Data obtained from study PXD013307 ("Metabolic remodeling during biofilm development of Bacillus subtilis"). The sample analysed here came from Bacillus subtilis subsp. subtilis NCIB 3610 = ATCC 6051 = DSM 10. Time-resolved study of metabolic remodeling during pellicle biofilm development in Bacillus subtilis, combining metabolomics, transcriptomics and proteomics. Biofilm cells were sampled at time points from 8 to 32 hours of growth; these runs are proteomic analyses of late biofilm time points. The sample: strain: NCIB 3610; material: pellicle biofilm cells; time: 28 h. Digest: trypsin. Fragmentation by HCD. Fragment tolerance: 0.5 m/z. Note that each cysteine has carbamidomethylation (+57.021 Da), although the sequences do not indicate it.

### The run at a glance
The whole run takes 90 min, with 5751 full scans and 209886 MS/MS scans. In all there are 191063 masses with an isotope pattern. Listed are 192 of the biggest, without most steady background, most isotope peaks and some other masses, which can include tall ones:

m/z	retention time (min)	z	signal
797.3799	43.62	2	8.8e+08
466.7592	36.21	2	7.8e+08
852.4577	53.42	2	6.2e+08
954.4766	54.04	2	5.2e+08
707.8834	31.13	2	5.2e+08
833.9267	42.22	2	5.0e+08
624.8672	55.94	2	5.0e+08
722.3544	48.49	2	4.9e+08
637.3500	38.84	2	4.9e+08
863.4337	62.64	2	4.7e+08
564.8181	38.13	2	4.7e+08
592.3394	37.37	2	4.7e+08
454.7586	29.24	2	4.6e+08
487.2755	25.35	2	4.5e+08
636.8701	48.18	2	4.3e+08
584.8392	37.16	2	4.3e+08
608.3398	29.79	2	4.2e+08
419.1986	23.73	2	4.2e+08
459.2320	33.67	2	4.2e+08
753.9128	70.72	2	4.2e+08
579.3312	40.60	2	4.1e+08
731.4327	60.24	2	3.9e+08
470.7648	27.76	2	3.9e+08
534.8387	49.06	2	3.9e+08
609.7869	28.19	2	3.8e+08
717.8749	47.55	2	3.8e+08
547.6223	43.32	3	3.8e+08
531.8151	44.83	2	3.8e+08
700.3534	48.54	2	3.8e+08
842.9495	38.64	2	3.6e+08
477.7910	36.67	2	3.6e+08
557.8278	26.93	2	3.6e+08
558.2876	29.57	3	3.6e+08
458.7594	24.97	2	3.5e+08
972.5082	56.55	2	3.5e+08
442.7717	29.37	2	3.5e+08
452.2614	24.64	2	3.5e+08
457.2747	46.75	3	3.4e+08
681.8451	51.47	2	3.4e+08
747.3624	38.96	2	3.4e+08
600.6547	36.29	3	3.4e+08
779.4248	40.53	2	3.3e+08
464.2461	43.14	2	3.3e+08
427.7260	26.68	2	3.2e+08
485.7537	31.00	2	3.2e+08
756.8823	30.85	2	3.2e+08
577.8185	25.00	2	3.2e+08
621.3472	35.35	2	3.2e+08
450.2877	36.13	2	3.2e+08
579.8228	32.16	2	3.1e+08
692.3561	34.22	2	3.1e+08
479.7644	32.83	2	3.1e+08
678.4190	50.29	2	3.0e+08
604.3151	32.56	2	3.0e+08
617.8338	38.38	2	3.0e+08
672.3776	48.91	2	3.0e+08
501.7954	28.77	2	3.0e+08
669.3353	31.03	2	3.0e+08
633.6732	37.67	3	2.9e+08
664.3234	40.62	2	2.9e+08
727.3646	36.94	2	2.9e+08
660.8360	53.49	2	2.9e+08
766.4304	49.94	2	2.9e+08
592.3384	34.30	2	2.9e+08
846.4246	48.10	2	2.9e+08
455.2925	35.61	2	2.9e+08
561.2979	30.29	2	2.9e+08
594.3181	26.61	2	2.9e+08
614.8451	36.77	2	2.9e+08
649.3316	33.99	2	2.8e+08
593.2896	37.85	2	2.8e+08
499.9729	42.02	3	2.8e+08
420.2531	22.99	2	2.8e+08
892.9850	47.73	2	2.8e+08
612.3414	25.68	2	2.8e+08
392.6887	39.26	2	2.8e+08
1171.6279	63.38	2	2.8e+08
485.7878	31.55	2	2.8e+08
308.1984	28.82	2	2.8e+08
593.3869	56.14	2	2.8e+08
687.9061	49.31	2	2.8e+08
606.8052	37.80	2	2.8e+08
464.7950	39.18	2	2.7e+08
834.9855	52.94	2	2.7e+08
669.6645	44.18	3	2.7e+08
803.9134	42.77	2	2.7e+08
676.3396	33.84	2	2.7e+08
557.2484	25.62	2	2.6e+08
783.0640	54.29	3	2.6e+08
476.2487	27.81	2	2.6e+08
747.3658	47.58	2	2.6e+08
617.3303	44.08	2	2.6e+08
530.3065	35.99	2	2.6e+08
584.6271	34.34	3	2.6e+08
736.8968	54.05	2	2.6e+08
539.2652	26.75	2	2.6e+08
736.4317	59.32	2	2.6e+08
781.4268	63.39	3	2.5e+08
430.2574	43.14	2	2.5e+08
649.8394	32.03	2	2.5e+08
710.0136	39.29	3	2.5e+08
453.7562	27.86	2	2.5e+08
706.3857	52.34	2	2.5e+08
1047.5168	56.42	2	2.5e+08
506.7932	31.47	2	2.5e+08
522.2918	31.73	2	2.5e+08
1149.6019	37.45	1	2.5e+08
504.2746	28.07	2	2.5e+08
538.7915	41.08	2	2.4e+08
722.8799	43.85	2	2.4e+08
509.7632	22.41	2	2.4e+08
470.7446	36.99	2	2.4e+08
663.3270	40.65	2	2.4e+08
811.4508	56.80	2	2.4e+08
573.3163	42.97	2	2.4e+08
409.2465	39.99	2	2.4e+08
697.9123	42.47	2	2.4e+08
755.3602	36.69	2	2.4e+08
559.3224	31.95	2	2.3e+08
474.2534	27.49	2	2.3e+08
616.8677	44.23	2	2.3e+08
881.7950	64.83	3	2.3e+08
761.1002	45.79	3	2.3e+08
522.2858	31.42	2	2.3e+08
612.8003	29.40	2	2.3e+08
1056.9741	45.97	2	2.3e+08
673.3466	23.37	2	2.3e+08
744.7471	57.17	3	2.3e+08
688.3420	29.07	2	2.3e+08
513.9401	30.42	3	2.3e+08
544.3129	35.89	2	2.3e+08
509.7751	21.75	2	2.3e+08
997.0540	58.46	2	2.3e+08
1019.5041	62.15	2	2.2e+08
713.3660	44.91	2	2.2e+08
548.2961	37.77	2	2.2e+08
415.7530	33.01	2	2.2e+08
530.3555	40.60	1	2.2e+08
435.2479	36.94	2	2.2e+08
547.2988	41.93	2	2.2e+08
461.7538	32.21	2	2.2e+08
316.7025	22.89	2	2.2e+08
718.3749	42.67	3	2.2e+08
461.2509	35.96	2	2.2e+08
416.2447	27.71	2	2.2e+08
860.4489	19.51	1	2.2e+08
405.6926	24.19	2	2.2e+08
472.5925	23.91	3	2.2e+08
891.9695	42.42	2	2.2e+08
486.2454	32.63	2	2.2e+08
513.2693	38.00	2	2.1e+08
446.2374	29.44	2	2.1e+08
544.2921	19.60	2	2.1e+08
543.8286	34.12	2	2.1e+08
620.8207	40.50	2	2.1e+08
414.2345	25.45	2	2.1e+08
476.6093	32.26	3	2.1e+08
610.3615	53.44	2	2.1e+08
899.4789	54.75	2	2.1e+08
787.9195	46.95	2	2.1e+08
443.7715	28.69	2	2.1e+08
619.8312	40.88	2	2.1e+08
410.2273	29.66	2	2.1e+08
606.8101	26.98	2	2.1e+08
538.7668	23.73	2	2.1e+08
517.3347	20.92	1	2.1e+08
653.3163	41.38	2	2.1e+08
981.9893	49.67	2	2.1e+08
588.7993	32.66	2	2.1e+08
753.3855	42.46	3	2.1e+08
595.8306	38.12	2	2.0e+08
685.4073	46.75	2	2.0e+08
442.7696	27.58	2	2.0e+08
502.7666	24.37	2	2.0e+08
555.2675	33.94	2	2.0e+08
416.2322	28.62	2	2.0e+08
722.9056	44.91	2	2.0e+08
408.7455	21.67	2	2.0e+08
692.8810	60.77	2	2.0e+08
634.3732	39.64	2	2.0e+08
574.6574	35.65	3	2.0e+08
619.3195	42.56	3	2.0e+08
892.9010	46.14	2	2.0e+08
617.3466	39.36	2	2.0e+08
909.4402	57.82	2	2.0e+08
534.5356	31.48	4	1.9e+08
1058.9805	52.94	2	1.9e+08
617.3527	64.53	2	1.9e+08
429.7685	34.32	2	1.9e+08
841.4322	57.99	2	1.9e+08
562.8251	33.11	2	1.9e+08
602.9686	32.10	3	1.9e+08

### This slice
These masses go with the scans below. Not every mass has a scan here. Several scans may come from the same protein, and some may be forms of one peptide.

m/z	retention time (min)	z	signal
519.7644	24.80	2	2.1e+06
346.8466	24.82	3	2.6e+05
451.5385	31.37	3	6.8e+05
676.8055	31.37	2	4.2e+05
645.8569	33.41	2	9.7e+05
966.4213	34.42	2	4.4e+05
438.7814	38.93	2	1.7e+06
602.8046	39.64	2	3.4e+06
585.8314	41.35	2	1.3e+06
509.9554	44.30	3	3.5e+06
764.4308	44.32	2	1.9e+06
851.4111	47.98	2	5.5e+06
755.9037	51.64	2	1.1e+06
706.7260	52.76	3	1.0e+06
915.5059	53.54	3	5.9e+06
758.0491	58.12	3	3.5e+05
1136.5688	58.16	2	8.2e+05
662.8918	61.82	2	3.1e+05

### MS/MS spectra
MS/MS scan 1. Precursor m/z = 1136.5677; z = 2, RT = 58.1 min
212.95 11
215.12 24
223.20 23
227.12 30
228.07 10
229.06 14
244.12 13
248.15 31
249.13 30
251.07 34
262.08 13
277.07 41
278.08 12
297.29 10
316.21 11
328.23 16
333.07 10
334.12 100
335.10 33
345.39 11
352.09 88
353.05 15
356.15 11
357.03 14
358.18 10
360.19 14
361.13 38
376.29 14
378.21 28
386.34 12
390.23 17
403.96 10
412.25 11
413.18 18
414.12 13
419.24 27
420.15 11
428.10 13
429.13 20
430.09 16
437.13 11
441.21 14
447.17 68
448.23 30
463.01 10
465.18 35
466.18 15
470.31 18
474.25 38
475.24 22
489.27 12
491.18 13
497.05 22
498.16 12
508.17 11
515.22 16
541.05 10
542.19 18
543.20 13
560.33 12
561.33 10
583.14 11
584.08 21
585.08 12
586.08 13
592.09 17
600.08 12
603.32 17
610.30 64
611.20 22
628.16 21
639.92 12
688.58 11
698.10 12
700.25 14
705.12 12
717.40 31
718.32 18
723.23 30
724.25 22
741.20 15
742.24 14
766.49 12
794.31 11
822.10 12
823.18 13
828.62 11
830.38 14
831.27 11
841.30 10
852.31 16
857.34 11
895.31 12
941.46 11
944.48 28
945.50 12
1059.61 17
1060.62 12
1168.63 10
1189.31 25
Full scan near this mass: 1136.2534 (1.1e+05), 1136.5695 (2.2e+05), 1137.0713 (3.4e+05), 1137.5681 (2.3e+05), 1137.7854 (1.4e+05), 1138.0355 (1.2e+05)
Ions assigned: y2+ (248.15), y3+ (361.13), y4+ (474.25), y5+ (603.32), y6+ (717.40), y7+ (830.38), y8+ (944.48), y9+ (1059.61), y13++ (766.49), b2+ (251.07), b3+ (352.09), b4+ (465.18), b5+ (628.16), b6+ (741.20), b3-H2O+ (334.12), b4-H2O+ (447.17), b5-H2O+ (610.30), b6-H2O+ (723.23), a8+ (941.46), b3+ iso1 (353.05), b5-H2O+ iso1 (611.20), y6+ iso1 (718.32), y8+ iso1 (945.50), y9+ iso1 (1060.62)
Leading candidate: SYTIYLVEDEDNLNELLTK (confident)

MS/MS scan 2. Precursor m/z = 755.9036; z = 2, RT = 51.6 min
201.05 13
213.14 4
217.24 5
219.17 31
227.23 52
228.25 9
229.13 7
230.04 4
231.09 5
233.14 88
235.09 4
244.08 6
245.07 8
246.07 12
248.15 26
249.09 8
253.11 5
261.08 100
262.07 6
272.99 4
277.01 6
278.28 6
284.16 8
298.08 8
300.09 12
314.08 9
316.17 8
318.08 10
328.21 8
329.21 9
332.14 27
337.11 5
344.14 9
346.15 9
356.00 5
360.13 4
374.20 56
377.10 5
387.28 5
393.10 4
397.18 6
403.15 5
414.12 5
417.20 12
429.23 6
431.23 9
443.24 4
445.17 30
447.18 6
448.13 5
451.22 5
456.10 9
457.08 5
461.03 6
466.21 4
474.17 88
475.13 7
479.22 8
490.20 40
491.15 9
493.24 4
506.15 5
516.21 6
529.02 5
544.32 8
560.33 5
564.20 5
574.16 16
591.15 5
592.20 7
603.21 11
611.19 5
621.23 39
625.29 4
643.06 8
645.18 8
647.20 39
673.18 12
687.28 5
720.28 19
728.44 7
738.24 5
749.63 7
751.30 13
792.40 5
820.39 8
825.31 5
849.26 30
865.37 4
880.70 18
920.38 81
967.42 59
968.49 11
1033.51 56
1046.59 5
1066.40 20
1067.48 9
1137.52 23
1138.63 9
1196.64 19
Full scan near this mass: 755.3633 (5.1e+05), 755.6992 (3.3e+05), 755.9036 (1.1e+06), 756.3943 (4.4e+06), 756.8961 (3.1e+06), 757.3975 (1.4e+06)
Ions assigned: y2+ (246.07), y4+ (490.20), y6+ (751.30), y8+ (967.42), y9+ (1066.40), y10+ (1137.52), b2+ (227.23), b3+ (374.20), b4+ (445.17), b5+ (544.32), b8+ (920.38), a3+ (346.15), a4+ (417.20), a5+ (516.21), y4+ iso1 (491.15), y8+ iso1 (968.49), y9+ iso1 (1067.48), y10+ iso1 (1138.63)
Leading candidate: ILFAVSECTPFVK (confident)

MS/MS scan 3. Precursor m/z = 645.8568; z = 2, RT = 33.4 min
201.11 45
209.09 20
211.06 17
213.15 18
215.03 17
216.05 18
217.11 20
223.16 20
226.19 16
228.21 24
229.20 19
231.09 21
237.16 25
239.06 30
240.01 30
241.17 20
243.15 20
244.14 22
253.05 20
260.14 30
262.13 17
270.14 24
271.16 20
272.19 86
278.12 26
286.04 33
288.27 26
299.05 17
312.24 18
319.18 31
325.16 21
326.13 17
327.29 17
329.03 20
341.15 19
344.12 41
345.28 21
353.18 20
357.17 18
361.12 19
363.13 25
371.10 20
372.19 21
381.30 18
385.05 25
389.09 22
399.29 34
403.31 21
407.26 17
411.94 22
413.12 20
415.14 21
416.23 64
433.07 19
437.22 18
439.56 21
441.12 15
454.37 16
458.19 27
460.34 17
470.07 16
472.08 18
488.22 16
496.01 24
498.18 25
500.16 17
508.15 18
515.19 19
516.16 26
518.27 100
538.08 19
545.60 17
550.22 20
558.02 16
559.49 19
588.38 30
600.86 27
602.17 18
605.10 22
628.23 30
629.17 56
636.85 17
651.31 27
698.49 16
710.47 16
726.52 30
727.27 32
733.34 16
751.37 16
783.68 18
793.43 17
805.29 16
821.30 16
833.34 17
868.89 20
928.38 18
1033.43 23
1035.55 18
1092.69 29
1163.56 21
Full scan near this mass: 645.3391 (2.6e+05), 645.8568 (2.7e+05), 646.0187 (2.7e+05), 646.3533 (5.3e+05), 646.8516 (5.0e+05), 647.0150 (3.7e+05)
Ions assigned: none made
Leading candidate: no confident match

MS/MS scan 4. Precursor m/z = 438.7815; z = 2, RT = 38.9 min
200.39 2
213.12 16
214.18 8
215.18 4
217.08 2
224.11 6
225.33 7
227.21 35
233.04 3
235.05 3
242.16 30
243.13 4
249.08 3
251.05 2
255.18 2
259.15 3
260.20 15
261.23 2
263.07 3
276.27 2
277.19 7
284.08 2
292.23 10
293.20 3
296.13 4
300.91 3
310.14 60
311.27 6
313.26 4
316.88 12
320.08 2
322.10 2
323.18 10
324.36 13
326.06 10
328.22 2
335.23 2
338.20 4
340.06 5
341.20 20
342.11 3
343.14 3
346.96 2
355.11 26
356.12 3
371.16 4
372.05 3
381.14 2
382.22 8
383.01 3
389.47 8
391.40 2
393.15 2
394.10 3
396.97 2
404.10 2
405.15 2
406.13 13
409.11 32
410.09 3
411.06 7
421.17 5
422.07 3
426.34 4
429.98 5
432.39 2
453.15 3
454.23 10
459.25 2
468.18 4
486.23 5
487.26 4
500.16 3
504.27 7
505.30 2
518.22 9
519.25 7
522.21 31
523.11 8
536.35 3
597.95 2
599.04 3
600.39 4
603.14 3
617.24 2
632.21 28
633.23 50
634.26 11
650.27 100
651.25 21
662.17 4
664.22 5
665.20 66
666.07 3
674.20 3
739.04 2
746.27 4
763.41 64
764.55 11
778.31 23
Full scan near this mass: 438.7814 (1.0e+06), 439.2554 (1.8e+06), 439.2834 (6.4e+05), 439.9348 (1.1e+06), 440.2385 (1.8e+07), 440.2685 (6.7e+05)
Ions assigned: y2+ (310.14), y3+ (409.11), y4+ (522.21), y5+ (650.27), y5++ (326.06), y6+ (763.41), b2+ (227.21), b3+ (355.11), b4+ (468.18), y5-NH3+ (633.23), b3-NH3+ (338.20), b3+ iso1 (356.12), y3+ iso1 (410.09), y4+ iso1 (523.11), y5-NH3+ iso1 (634.26), y5+ iso1 (651.25), y6+ iso1 (764.55)
Leading candidate: LLQLVYK (confident)

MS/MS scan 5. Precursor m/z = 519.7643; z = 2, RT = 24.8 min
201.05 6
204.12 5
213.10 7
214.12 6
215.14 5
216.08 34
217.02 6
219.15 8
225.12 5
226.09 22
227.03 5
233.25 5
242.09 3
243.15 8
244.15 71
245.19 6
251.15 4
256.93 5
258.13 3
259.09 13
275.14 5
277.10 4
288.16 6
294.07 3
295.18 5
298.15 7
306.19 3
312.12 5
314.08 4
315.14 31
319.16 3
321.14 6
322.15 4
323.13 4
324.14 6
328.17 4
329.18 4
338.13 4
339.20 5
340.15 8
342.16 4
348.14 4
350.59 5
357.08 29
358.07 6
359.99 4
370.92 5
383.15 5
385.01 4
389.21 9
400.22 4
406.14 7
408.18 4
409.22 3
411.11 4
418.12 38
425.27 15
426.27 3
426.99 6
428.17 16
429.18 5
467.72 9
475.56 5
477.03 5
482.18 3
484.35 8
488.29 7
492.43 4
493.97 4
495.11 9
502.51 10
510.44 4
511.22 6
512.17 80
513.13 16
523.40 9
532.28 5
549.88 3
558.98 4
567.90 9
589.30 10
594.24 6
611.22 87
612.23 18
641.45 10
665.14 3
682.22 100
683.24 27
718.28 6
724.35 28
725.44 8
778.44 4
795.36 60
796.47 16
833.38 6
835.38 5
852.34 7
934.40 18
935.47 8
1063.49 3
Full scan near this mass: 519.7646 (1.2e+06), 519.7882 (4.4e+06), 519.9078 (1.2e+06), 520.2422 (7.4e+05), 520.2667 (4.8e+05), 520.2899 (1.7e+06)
Ions assigned: y2+ (338.13), y3+ (425.27), y4+ (512.17), y5+ (611.22), y6+ (682.22), y7+ (795.36), b2+ (244.15), b3+ (357.08), b4+ (428.17), y2-NH3+ (321.14), y4-NH3+ (495.11), y5-NH3+ (594.24), y7-H2O++ (389.21), b2-H2O+ (226.09), b3-NH3+ (340.15), b4-NH3+ (411.11), a2+ (216.08), b3+ iso1 (358.07), y3+ iso1 (426.27), b4+ iso1 (429.18), y4+ iso1 (513.13), y5+ iso1 (612.23), y7+ iso1 (796.47)
Leading candidate: NEIAVSSYR (confident)

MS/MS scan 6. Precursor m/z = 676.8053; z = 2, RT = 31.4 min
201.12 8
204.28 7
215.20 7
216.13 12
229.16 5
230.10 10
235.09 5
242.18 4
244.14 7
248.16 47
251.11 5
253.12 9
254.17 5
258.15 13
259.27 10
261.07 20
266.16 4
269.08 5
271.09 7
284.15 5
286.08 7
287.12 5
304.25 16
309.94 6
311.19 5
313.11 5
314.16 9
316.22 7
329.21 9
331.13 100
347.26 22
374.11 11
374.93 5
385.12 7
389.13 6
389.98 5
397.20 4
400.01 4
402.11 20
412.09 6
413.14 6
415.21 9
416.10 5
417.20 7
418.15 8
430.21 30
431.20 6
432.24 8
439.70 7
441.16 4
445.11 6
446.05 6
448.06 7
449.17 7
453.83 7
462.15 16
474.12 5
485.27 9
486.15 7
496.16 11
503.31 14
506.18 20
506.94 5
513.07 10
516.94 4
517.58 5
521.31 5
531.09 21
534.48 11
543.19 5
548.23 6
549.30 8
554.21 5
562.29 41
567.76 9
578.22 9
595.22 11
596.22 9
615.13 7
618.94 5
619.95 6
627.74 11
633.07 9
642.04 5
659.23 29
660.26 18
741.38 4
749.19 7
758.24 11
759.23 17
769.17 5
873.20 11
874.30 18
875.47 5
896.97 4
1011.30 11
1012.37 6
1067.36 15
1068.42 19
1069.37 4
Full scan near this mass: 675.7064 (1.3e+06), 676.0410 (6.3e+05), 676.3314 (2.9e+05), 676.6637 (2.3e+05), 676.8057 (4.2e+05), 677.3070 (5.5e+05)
Ions assigned: y4+ (448.06), y7+ (873.20), y9+ (1067.36), y9++ (534.48), b2+ (286.08), y3-NH3+ (374.11), y4-H2O+ (430.21), b4-H2O+ (462.15), a2+ (258.15), y5+ or b5+ (595.22), y6+ or b6+ (758.24)
Leading candidate: VWGHDYFGTDR (fairly confident)

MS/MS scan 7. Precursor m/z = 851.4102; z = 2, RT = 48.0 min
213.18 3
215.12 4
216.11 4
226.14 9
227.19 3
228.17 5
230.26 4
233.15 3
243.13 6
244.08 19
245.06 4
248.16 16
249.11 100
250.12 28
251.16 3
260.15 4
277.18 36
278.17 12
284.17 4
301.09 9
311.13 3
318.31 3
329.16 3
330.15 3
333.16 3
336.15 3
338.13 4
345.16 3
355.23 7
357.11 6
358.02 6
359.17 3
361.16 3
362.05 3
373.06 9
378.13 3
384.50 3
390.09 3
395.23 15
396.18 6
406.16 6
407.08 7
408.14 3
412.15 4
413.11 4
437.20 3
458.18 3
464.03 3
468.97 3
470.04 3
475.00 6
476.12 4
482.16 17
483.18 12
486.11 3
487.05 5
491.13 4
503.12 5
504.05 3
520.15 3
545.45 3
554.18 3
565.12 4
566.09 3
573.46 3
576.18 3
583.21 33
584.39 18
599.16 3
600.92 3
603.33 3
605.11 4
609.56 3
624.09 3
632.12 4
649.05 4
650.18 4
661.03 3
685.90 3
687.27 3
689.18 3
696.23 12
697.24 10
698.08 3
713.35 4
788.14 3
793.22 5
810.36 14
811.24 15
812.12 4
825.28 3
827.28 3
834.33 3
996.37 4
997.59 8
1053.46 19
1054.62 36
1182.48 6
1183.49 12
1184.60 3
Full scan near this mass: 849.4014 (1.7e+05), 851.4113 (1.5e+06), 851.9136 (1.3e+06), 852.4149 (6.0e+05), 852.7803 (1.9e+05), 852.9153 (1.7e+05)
Ions assigned: y2+ (248.16), y3+ (395.23), y4+ (482.16), y5+ (583.21), y6+ (696.23), y7+ (810.36), y8+ (996.37), y9+ (1053.46), y10+ (1182.48), b2+ (277.18), b3+ (406.16), b4+ (520.15), b4-NH3+ (503.12), b5-NH3+ (632.12), b6-NH3+ (689.18), a2+ (249.11)
Leading candidate: YLENEGWNITSFTK (confident)

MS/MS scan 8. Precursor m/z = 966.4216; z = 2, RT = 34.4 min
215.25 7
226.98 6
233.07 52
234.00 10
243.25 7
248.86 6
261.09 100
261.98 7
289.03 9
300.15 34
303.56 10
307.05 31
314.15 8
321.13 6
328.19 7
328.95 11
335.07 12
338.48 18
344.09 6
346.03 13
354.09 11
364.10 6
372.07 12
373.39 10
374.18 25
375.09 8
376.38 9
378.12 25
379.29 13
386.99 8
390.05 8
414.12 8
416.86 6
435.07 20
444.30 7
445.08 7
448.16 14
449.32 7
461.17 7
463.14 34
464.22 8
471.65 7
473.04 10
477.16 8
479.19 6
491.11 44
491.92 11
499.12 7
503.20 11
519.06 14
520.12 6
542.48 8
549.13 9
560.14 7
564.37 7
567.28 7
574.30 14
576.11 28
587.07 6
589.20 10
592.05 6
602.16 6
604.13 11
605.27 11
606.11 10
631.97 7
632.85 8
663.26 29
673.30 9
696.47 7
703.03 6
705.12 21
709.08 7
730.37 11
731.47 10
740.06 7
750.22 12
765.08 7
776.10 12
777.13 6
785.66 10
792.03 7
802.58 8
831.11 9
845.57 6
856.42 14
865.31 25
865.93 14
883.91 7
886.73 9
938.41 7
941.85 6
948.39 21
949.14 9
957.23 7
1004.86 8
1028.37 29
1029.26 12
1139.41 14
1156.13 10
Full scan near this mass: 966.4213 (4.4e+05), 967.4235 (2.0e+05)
Ions assigned: y2+ (307.05), y3+ (378.12), y4+ (491.11), y6+ (663.26), y7+ (750.22), y8+ (865.31), y9+ (1028.37), b3+ (300.15), b4+ (463.14), b5+ (576.11), b6+ (705.12), y2-H2O+ (289.03), y5-NH3+ (589.20), y10-NH3+ (1139.41), b4-H2O+ (445.08), a4+ (435.07), b4+ iso1 (464.22), y4+ iso1 (491.92), y9+ iso1 (1029.26)
Leading candidate: SDPYIEAQYDSGDLACK (confident)

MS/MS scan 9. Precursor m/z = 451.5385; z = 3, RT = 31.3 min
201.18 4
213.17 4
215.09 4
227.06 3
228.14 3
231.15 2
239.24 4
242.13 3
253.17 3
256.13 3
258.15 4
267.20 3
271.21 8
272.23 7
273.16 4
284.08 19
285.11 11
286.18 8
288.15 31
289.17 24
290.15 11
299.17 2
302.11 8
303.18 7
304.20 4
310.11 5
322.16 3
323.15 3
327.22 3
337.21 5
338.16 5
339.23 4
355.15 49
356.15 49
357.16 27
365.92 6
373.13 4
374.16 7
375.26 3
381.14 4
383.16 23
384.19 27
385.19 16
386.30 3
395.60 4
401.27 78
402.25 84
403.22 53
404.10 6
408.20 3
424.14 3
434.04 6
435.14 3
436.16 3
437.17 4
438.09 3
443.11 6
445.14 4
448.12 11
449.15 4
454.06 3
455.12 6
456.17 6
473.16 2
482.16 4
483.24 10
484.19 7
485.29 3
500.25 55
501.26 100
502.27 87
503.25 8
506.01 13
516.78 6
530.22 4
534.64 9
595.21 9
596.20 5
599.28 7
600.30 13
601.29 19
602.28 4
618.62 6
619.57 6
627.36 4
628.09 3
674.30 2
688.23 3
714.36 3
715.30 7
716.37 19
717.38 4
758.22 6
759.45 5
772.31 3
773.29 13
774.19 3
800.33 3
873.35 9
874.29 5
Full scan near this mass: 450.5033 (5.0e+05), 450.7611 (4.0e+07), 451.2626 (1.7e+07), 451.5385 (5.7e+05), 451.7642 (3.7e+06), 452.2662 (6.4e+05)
The same neutral mass as scan 6, at another charge and at about the same time. The peaks in common include scan 6's y4+, y7+ and y9++.
Ions assigned: y4+ (448.12), y7+ (873.35), y8++ (506.01), y9++ (534.64), b5+ or y5+ (595.21), y4+ iso1 (449.15), y7+ iso1 (874.29)
Leading candidate: VWGHDYFGTDR (fairly confident)

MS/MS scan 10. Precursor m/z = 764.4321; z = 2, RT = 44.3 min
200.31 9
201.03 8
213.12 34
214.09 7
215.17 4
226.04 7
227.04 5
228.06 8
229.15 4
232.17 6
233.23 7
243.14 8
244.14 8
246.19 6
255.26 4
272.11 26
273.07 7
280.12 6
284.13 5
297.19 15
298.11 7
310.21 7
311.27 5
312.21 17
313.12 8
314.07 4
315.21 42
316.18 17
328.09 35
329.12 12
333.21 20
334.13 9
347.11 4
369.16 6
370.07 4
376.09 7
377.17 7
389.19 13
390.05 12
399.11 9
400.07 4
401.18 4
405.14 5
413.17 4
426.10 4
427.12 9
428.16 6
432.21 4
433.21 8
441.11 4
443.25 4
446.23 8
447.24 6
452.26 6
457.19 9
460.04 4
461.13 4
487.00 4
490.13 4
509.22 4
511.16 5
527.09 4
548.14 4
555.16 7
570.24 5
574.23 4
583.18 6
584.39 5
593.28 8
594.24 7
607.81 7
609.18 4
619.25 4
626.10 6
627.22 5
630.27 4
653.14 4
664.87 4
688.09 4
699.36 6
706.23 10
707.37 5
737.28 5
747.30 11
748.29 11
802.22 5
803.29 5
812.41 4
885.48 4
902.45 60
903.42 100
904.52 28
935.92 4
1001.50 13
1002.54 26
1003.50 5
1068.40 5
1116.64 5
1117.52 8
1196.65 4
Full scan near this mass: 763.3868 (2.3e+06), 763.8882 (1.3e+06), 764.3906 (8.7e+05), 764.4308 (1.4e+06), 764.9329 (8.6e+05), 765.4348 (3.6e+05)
Ions assigned: y2+ (246.19), y3+ (333.21), y4+ (446.23), y5+ (593.28), y8+ (902.45), y9+ (1001.50), y10+ (1116.64), b2+ (200.31), b3+ (315.21), b5+ (527.09), y2-H2O+ (228.06), y8-NH3+ (885.48), y11-NH3+ (1196.65), b3-H2O+ (297.19), b5-H2O+ (509.22), b6-NH3+ (609.18), y6+ or b7-NH3+ (706.23)
Leading candidate: AKDPDVPVIFISAR (confident)

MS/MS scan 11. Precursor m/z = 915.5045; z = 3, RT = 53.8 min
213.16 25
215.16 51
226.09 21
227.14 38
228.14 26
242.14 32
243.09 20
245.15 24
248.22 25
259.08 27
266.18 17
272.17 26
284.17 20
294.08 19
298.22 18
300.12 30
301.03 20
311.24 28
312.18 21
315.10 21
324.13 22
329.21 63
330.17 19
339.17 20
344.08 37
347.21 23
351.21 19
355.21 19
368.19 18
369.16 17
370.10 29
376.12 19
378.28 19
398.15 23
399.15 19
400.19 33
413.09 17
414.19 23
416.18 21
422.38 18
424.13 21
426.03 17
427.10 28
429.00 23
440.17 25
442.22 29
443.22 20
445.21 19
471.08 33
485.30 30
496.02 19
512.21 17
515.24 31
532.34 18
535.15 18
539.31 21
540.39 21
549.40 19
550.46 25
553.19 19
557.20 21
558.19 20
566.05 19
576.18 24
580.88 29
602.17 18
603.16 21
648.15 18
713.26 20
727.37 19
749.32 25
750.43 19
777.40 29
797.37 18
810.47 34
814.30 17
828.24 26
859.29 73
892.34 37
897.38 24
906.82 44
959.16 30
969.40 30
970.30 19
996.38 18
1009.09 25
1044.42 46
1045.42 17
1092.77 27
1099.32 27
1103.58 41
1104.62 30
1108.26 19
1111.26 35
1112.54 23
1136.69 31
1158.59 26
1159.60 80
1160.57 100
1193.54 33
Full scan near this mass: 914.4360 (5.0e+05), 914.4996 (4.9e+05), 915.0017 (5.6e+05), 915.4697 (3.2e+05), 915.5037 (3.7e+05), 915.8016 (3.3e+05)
Ions assigned: none made
Leading candidate: no reliable match

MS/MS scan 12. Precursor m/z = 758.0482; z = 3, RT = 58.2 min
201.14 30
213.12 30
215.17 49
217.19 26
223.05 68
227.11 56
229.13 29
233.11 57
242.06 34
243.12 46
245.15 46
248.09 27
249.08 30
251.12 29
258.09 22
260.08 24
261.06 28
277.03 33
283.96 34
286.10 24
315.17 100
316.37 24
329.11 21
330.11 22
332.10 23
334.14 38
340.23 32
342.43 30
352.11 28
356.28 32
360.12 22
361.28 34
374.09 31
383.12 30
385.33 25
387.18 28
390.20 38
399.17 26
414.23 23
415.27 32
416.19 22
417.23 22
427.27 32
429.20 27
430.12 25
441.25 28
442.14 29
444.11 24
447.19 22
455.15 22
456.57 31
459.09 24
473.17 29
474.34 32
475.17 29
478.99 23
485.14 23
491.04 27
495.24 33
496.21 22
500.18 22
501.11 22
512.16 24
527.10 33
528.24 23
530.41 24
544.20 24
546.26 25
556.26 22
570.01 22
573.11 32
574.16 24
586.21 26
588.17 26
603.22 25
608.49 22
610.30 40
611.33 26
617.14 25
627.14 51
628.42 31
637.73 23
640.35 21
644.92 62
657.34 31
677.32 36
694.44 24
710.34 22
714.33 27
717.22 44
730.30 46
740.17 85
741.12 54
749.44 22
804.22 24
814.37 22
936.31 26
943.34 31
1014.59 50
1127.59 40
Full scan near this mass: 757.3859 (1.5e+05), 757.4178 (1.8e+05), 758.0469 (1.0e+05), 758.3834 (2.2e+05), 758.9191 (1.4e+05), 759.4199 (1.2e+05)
Same neutral mass as scan 1, at another charge and at about the same time. Shared peaks include scan 1's b2+, b3+, y2+, y3+, y4+, y5+ and y6+.
Ions assigned: y2+ (248.09), y3+ (361.28), y4+ (474.34), y5+ (603.22), y6+ (717.22), y9++ (530.41), b2+ (251.12), b3+ (352.11), a2+ (223.05)
Leading candidate: SYTIYLVEDEDNLNELLTK (confident)

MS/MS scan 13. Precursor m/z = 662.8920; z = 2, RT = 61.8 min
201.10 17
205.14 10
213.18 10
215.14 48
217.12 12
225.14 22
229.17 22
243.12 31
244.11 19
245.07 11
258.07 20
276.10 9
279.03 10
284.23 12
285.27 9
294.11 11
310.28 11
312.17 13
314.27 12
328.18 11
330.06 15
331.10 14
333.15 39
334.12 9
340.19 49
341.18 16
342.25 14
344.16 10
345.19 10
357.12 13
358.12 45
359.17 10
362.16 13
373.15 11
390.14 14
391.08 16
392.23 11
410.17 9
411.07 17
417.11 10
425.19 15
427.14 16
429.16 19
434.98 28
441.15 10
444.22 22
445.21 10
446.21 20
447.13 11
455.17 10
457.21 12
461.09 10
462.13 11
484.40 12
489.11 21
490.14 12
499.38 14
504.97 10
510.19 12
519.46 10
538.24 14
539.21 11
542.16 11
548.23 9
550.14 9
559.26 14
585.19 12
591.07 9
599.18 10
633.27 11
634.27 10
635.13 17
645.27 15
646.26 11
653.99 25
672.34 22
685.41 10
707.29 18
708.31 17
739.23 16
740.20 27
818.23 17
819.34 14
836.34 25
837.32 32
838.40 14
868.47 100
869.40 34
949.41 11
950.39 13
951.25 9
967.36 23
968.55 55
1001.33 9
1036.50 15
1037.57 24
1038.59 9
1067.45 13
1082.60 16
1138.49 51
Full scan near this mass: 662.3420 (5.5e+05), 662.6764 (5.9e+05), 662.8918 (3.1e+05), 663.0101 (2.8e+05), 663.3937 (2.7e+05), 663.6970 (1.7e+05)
Ions assigned: y4+ (444.22), y5+ (559.26), y6+ (672.34), y8+ (868.47), y9++ (484.40), y10+ (1082.60), b2+ (243.12), b3+ (358.12), b4+ (457.21), y2-NH3+ (201.10), b2-H2O+ (225.14), b3-H2O+ (340.19), a2+ (215.14), a3+ (330.06), a4+ (429.16), parent-H2O++ (653.99), b3+ iso1 (359.17), y8+ iso1 (869.40)
Leading candidate: ELDVPVIDLLAK (confident)

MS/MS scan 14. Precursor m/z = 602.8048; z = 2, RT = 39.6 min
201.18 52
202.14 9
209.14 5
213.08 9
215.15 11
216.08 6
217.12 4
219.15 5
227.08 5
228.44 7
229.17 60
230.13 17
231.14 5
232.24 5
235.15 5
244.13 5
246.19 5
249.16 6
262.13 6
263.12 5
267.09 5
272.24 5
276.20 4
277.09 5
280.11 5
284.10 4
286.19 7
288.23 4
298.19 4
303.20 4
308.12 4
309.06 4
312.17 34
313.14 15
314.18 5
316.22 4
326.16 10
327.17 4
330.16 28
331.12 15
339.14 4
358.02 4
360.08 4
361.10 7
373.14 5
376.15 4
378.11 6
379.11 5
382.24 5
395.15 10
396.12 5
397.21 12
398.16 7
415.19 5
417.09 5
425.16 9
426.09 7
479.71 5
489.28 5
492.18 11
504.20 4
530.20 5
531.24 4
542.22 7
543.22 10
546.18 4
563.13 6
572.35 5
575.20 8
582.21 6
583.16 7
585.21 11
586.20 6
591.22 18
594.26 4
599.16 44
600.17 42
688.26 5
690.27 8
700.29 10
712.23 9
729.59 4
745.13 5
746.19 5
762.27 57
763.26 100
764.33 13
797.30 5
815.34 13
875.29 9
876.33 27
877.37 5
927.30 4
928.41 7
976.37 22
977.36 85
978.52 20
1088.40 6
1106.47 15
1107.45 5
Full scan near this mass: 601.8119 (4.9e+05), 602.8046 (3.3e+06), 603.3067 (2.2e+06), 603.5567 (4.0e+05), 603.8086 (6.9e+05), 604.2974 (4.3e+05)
Ions assigned: y3+ (395.15), y4+ (542.22), y5+ (599.16), y6+ (762.27), y7+ (875.29), y8+ (976.37), b2+ (229.17), b3+ (330.16), y3-NH3+ (378.11), y5-NH3+ (582.21), y9-NH3+ (1088.40), b3-H2O+ (312.17), b4-H2O+ (425.16), a2+ (201.18), a4+ (415.19)
Leading candidate: VETIYGFGYR (confident)

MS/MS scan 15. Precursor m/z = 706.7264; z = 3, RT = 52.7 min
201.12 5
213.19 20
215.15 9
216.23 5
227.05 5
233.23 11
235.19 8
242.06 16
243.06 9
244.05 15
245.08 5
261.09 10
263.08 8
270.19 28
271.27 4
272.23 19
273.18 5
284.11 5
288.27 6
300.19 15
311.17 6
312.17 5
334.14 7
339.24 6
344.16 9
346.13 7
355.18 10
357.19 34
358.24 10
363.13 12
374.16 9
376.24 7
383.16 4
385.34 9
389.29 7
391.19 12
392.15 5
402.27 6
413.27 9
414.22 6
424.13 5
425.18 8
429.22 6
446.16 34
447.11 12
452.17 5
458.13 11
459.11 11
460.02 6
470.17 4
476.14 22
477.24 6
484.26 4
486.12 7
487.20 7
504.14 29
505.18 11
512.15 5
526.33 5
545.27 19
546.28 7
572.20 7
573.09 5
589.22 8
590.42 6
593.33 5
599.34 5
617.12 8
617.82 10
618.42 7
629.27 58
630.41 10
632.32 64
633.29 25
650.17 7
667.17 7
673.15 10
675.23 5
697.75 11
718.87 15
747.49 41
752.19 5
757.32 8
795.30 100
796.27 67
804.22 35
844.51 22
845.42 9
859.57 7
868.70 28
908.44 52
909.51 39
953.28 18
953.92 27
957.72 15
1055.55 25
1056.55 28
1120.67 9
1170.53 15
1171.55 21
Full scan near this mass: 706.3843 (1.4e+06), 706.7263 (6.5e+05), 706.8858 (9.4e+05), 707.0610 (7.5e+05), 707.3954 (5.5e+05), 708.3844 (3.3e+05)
Ions assigned: y2+ (272.23), y3+ (385.34), y5+ (629.27), y7+ (844.51), y8+ (957.72), y9+ (1120.67), y10++ (618.42), y12++ (718.87), y13++ (747.49), y14++ (804.22), y15++ (868.70), b2+ (213.19), b3+ (270.19), y5+ iso1 (630.41), y7+ iso1 (845.42)
Leading candidate: VLGLELGSNDYISKPFLPR (confident)

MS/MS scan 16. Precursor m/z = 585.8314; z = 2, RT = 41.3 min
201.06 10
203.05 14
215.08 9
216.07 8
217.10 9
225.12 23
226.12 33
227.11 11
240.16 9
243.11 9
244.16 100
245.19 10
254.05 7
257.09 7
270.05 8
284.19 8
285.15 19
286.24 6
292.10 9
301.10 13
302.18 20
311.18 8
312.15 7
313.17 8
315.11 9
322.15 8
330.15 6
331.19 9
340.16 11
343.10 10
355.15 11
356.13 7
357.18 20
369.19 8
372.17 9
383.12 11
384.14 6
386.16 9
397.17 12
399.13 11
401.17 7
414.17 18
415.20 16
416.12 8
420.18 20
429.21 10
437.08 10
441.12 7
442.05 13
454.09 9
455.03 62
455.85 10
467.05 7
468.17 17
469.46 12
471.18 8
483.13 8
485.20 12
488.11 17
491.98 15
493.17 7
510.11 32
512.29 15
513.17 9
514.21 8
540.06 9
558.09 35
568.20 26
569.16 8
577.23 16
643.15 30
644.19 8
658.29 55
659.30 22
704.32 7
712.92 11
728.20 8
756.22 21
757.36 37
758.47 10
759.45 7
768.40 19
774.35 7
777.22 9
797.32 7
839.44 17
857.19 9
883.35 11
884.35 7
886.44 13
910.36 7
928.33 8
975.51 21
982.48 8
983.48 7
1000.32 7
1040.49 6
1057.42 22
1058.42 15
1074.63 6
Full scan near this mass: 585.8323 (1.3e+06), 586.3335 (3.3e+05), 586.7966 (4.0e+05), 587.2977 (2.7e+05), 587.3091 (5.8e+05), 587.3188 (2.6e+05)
Ions assigned: y2+ (244.16), y3+ (357.18), y4+ (488.11), y6+ (658.29), y7+ (757.36), y8+ (886.44), y10+ (1057.42), b3+ (285.15), b4+ (414.17), y2-H2O+ (226.12), y3-NH3+ (340.16), y4-NH3+ (471.18), y9-H2O+ (982.48), y10-NH3+ (1040.49), b4-NH3+ (397.17), b8-NH3+ (797.32), b9-NH3+ (910.36), a3+ (257.09), a4+ (386.16), y6+ iso1 (659.30), y7+ iso1 (758.47), y10+ iso1 (1058.42)
Leading candidate: LGNEVAVMLPK (confident)

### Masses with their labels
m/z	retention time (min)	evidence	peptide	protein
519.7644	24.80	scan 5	NEIAVSSYR	cssR
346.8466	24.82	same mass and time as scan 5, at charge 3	NEIAVSSYR	cssR
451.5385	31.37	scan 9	VWGHDYFGTDR	cssR
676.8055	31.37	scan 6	VWGHDYFGTDR	cssR
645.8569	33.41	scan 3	unknown	-
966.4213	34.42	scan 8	SDPYIEAQYDSGDLACK	glgA
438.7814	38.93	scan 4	LLQLVYK	cssR
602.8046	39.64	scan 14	VETIYGFGYR	cssR
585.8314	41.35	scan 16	LGNEVAVMLPK	glgA
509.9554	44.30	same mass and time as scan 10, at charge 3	AKDPDVPVIFISAR	cssR
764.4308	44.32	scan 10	AKDPDVPVIFISAR	cssR
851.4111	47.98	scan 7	YLENEGWNITSFTK	cssR
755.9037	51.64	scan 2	ILFAVSECTPFVK	glgA
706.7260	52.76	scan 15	VLGLELGSNDYISKPFLPR	cssR
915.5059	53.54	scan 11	unknown	-
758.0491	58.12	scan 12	SYTIYLVEDEDNLNELLTK	cssR
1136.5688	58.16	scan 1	SYTIYLVEDEDNLNELLTK	cssR
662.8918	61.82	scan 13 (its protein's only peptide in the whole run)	ELDVPVIDLLAK	rhgT (rests on one peptide)

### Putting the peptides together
- Scans 1, 4, 5, 6, 7, 9, 10, 12, 14 and 15: 8 peptides of Transcriptional regulatory protein CssR (cssR, O32192). These scans cover residues 2-34, 69-82, 89-107, 116-122, 130-138, 184-194 and 212-221 of its 225 residues.
- Scans 2, 8 and 16: 3 peptides of Glycogen synthase (glgA, P39125). These scans cover residues 3-15, 33-43 and 258-274 of its 484 residues.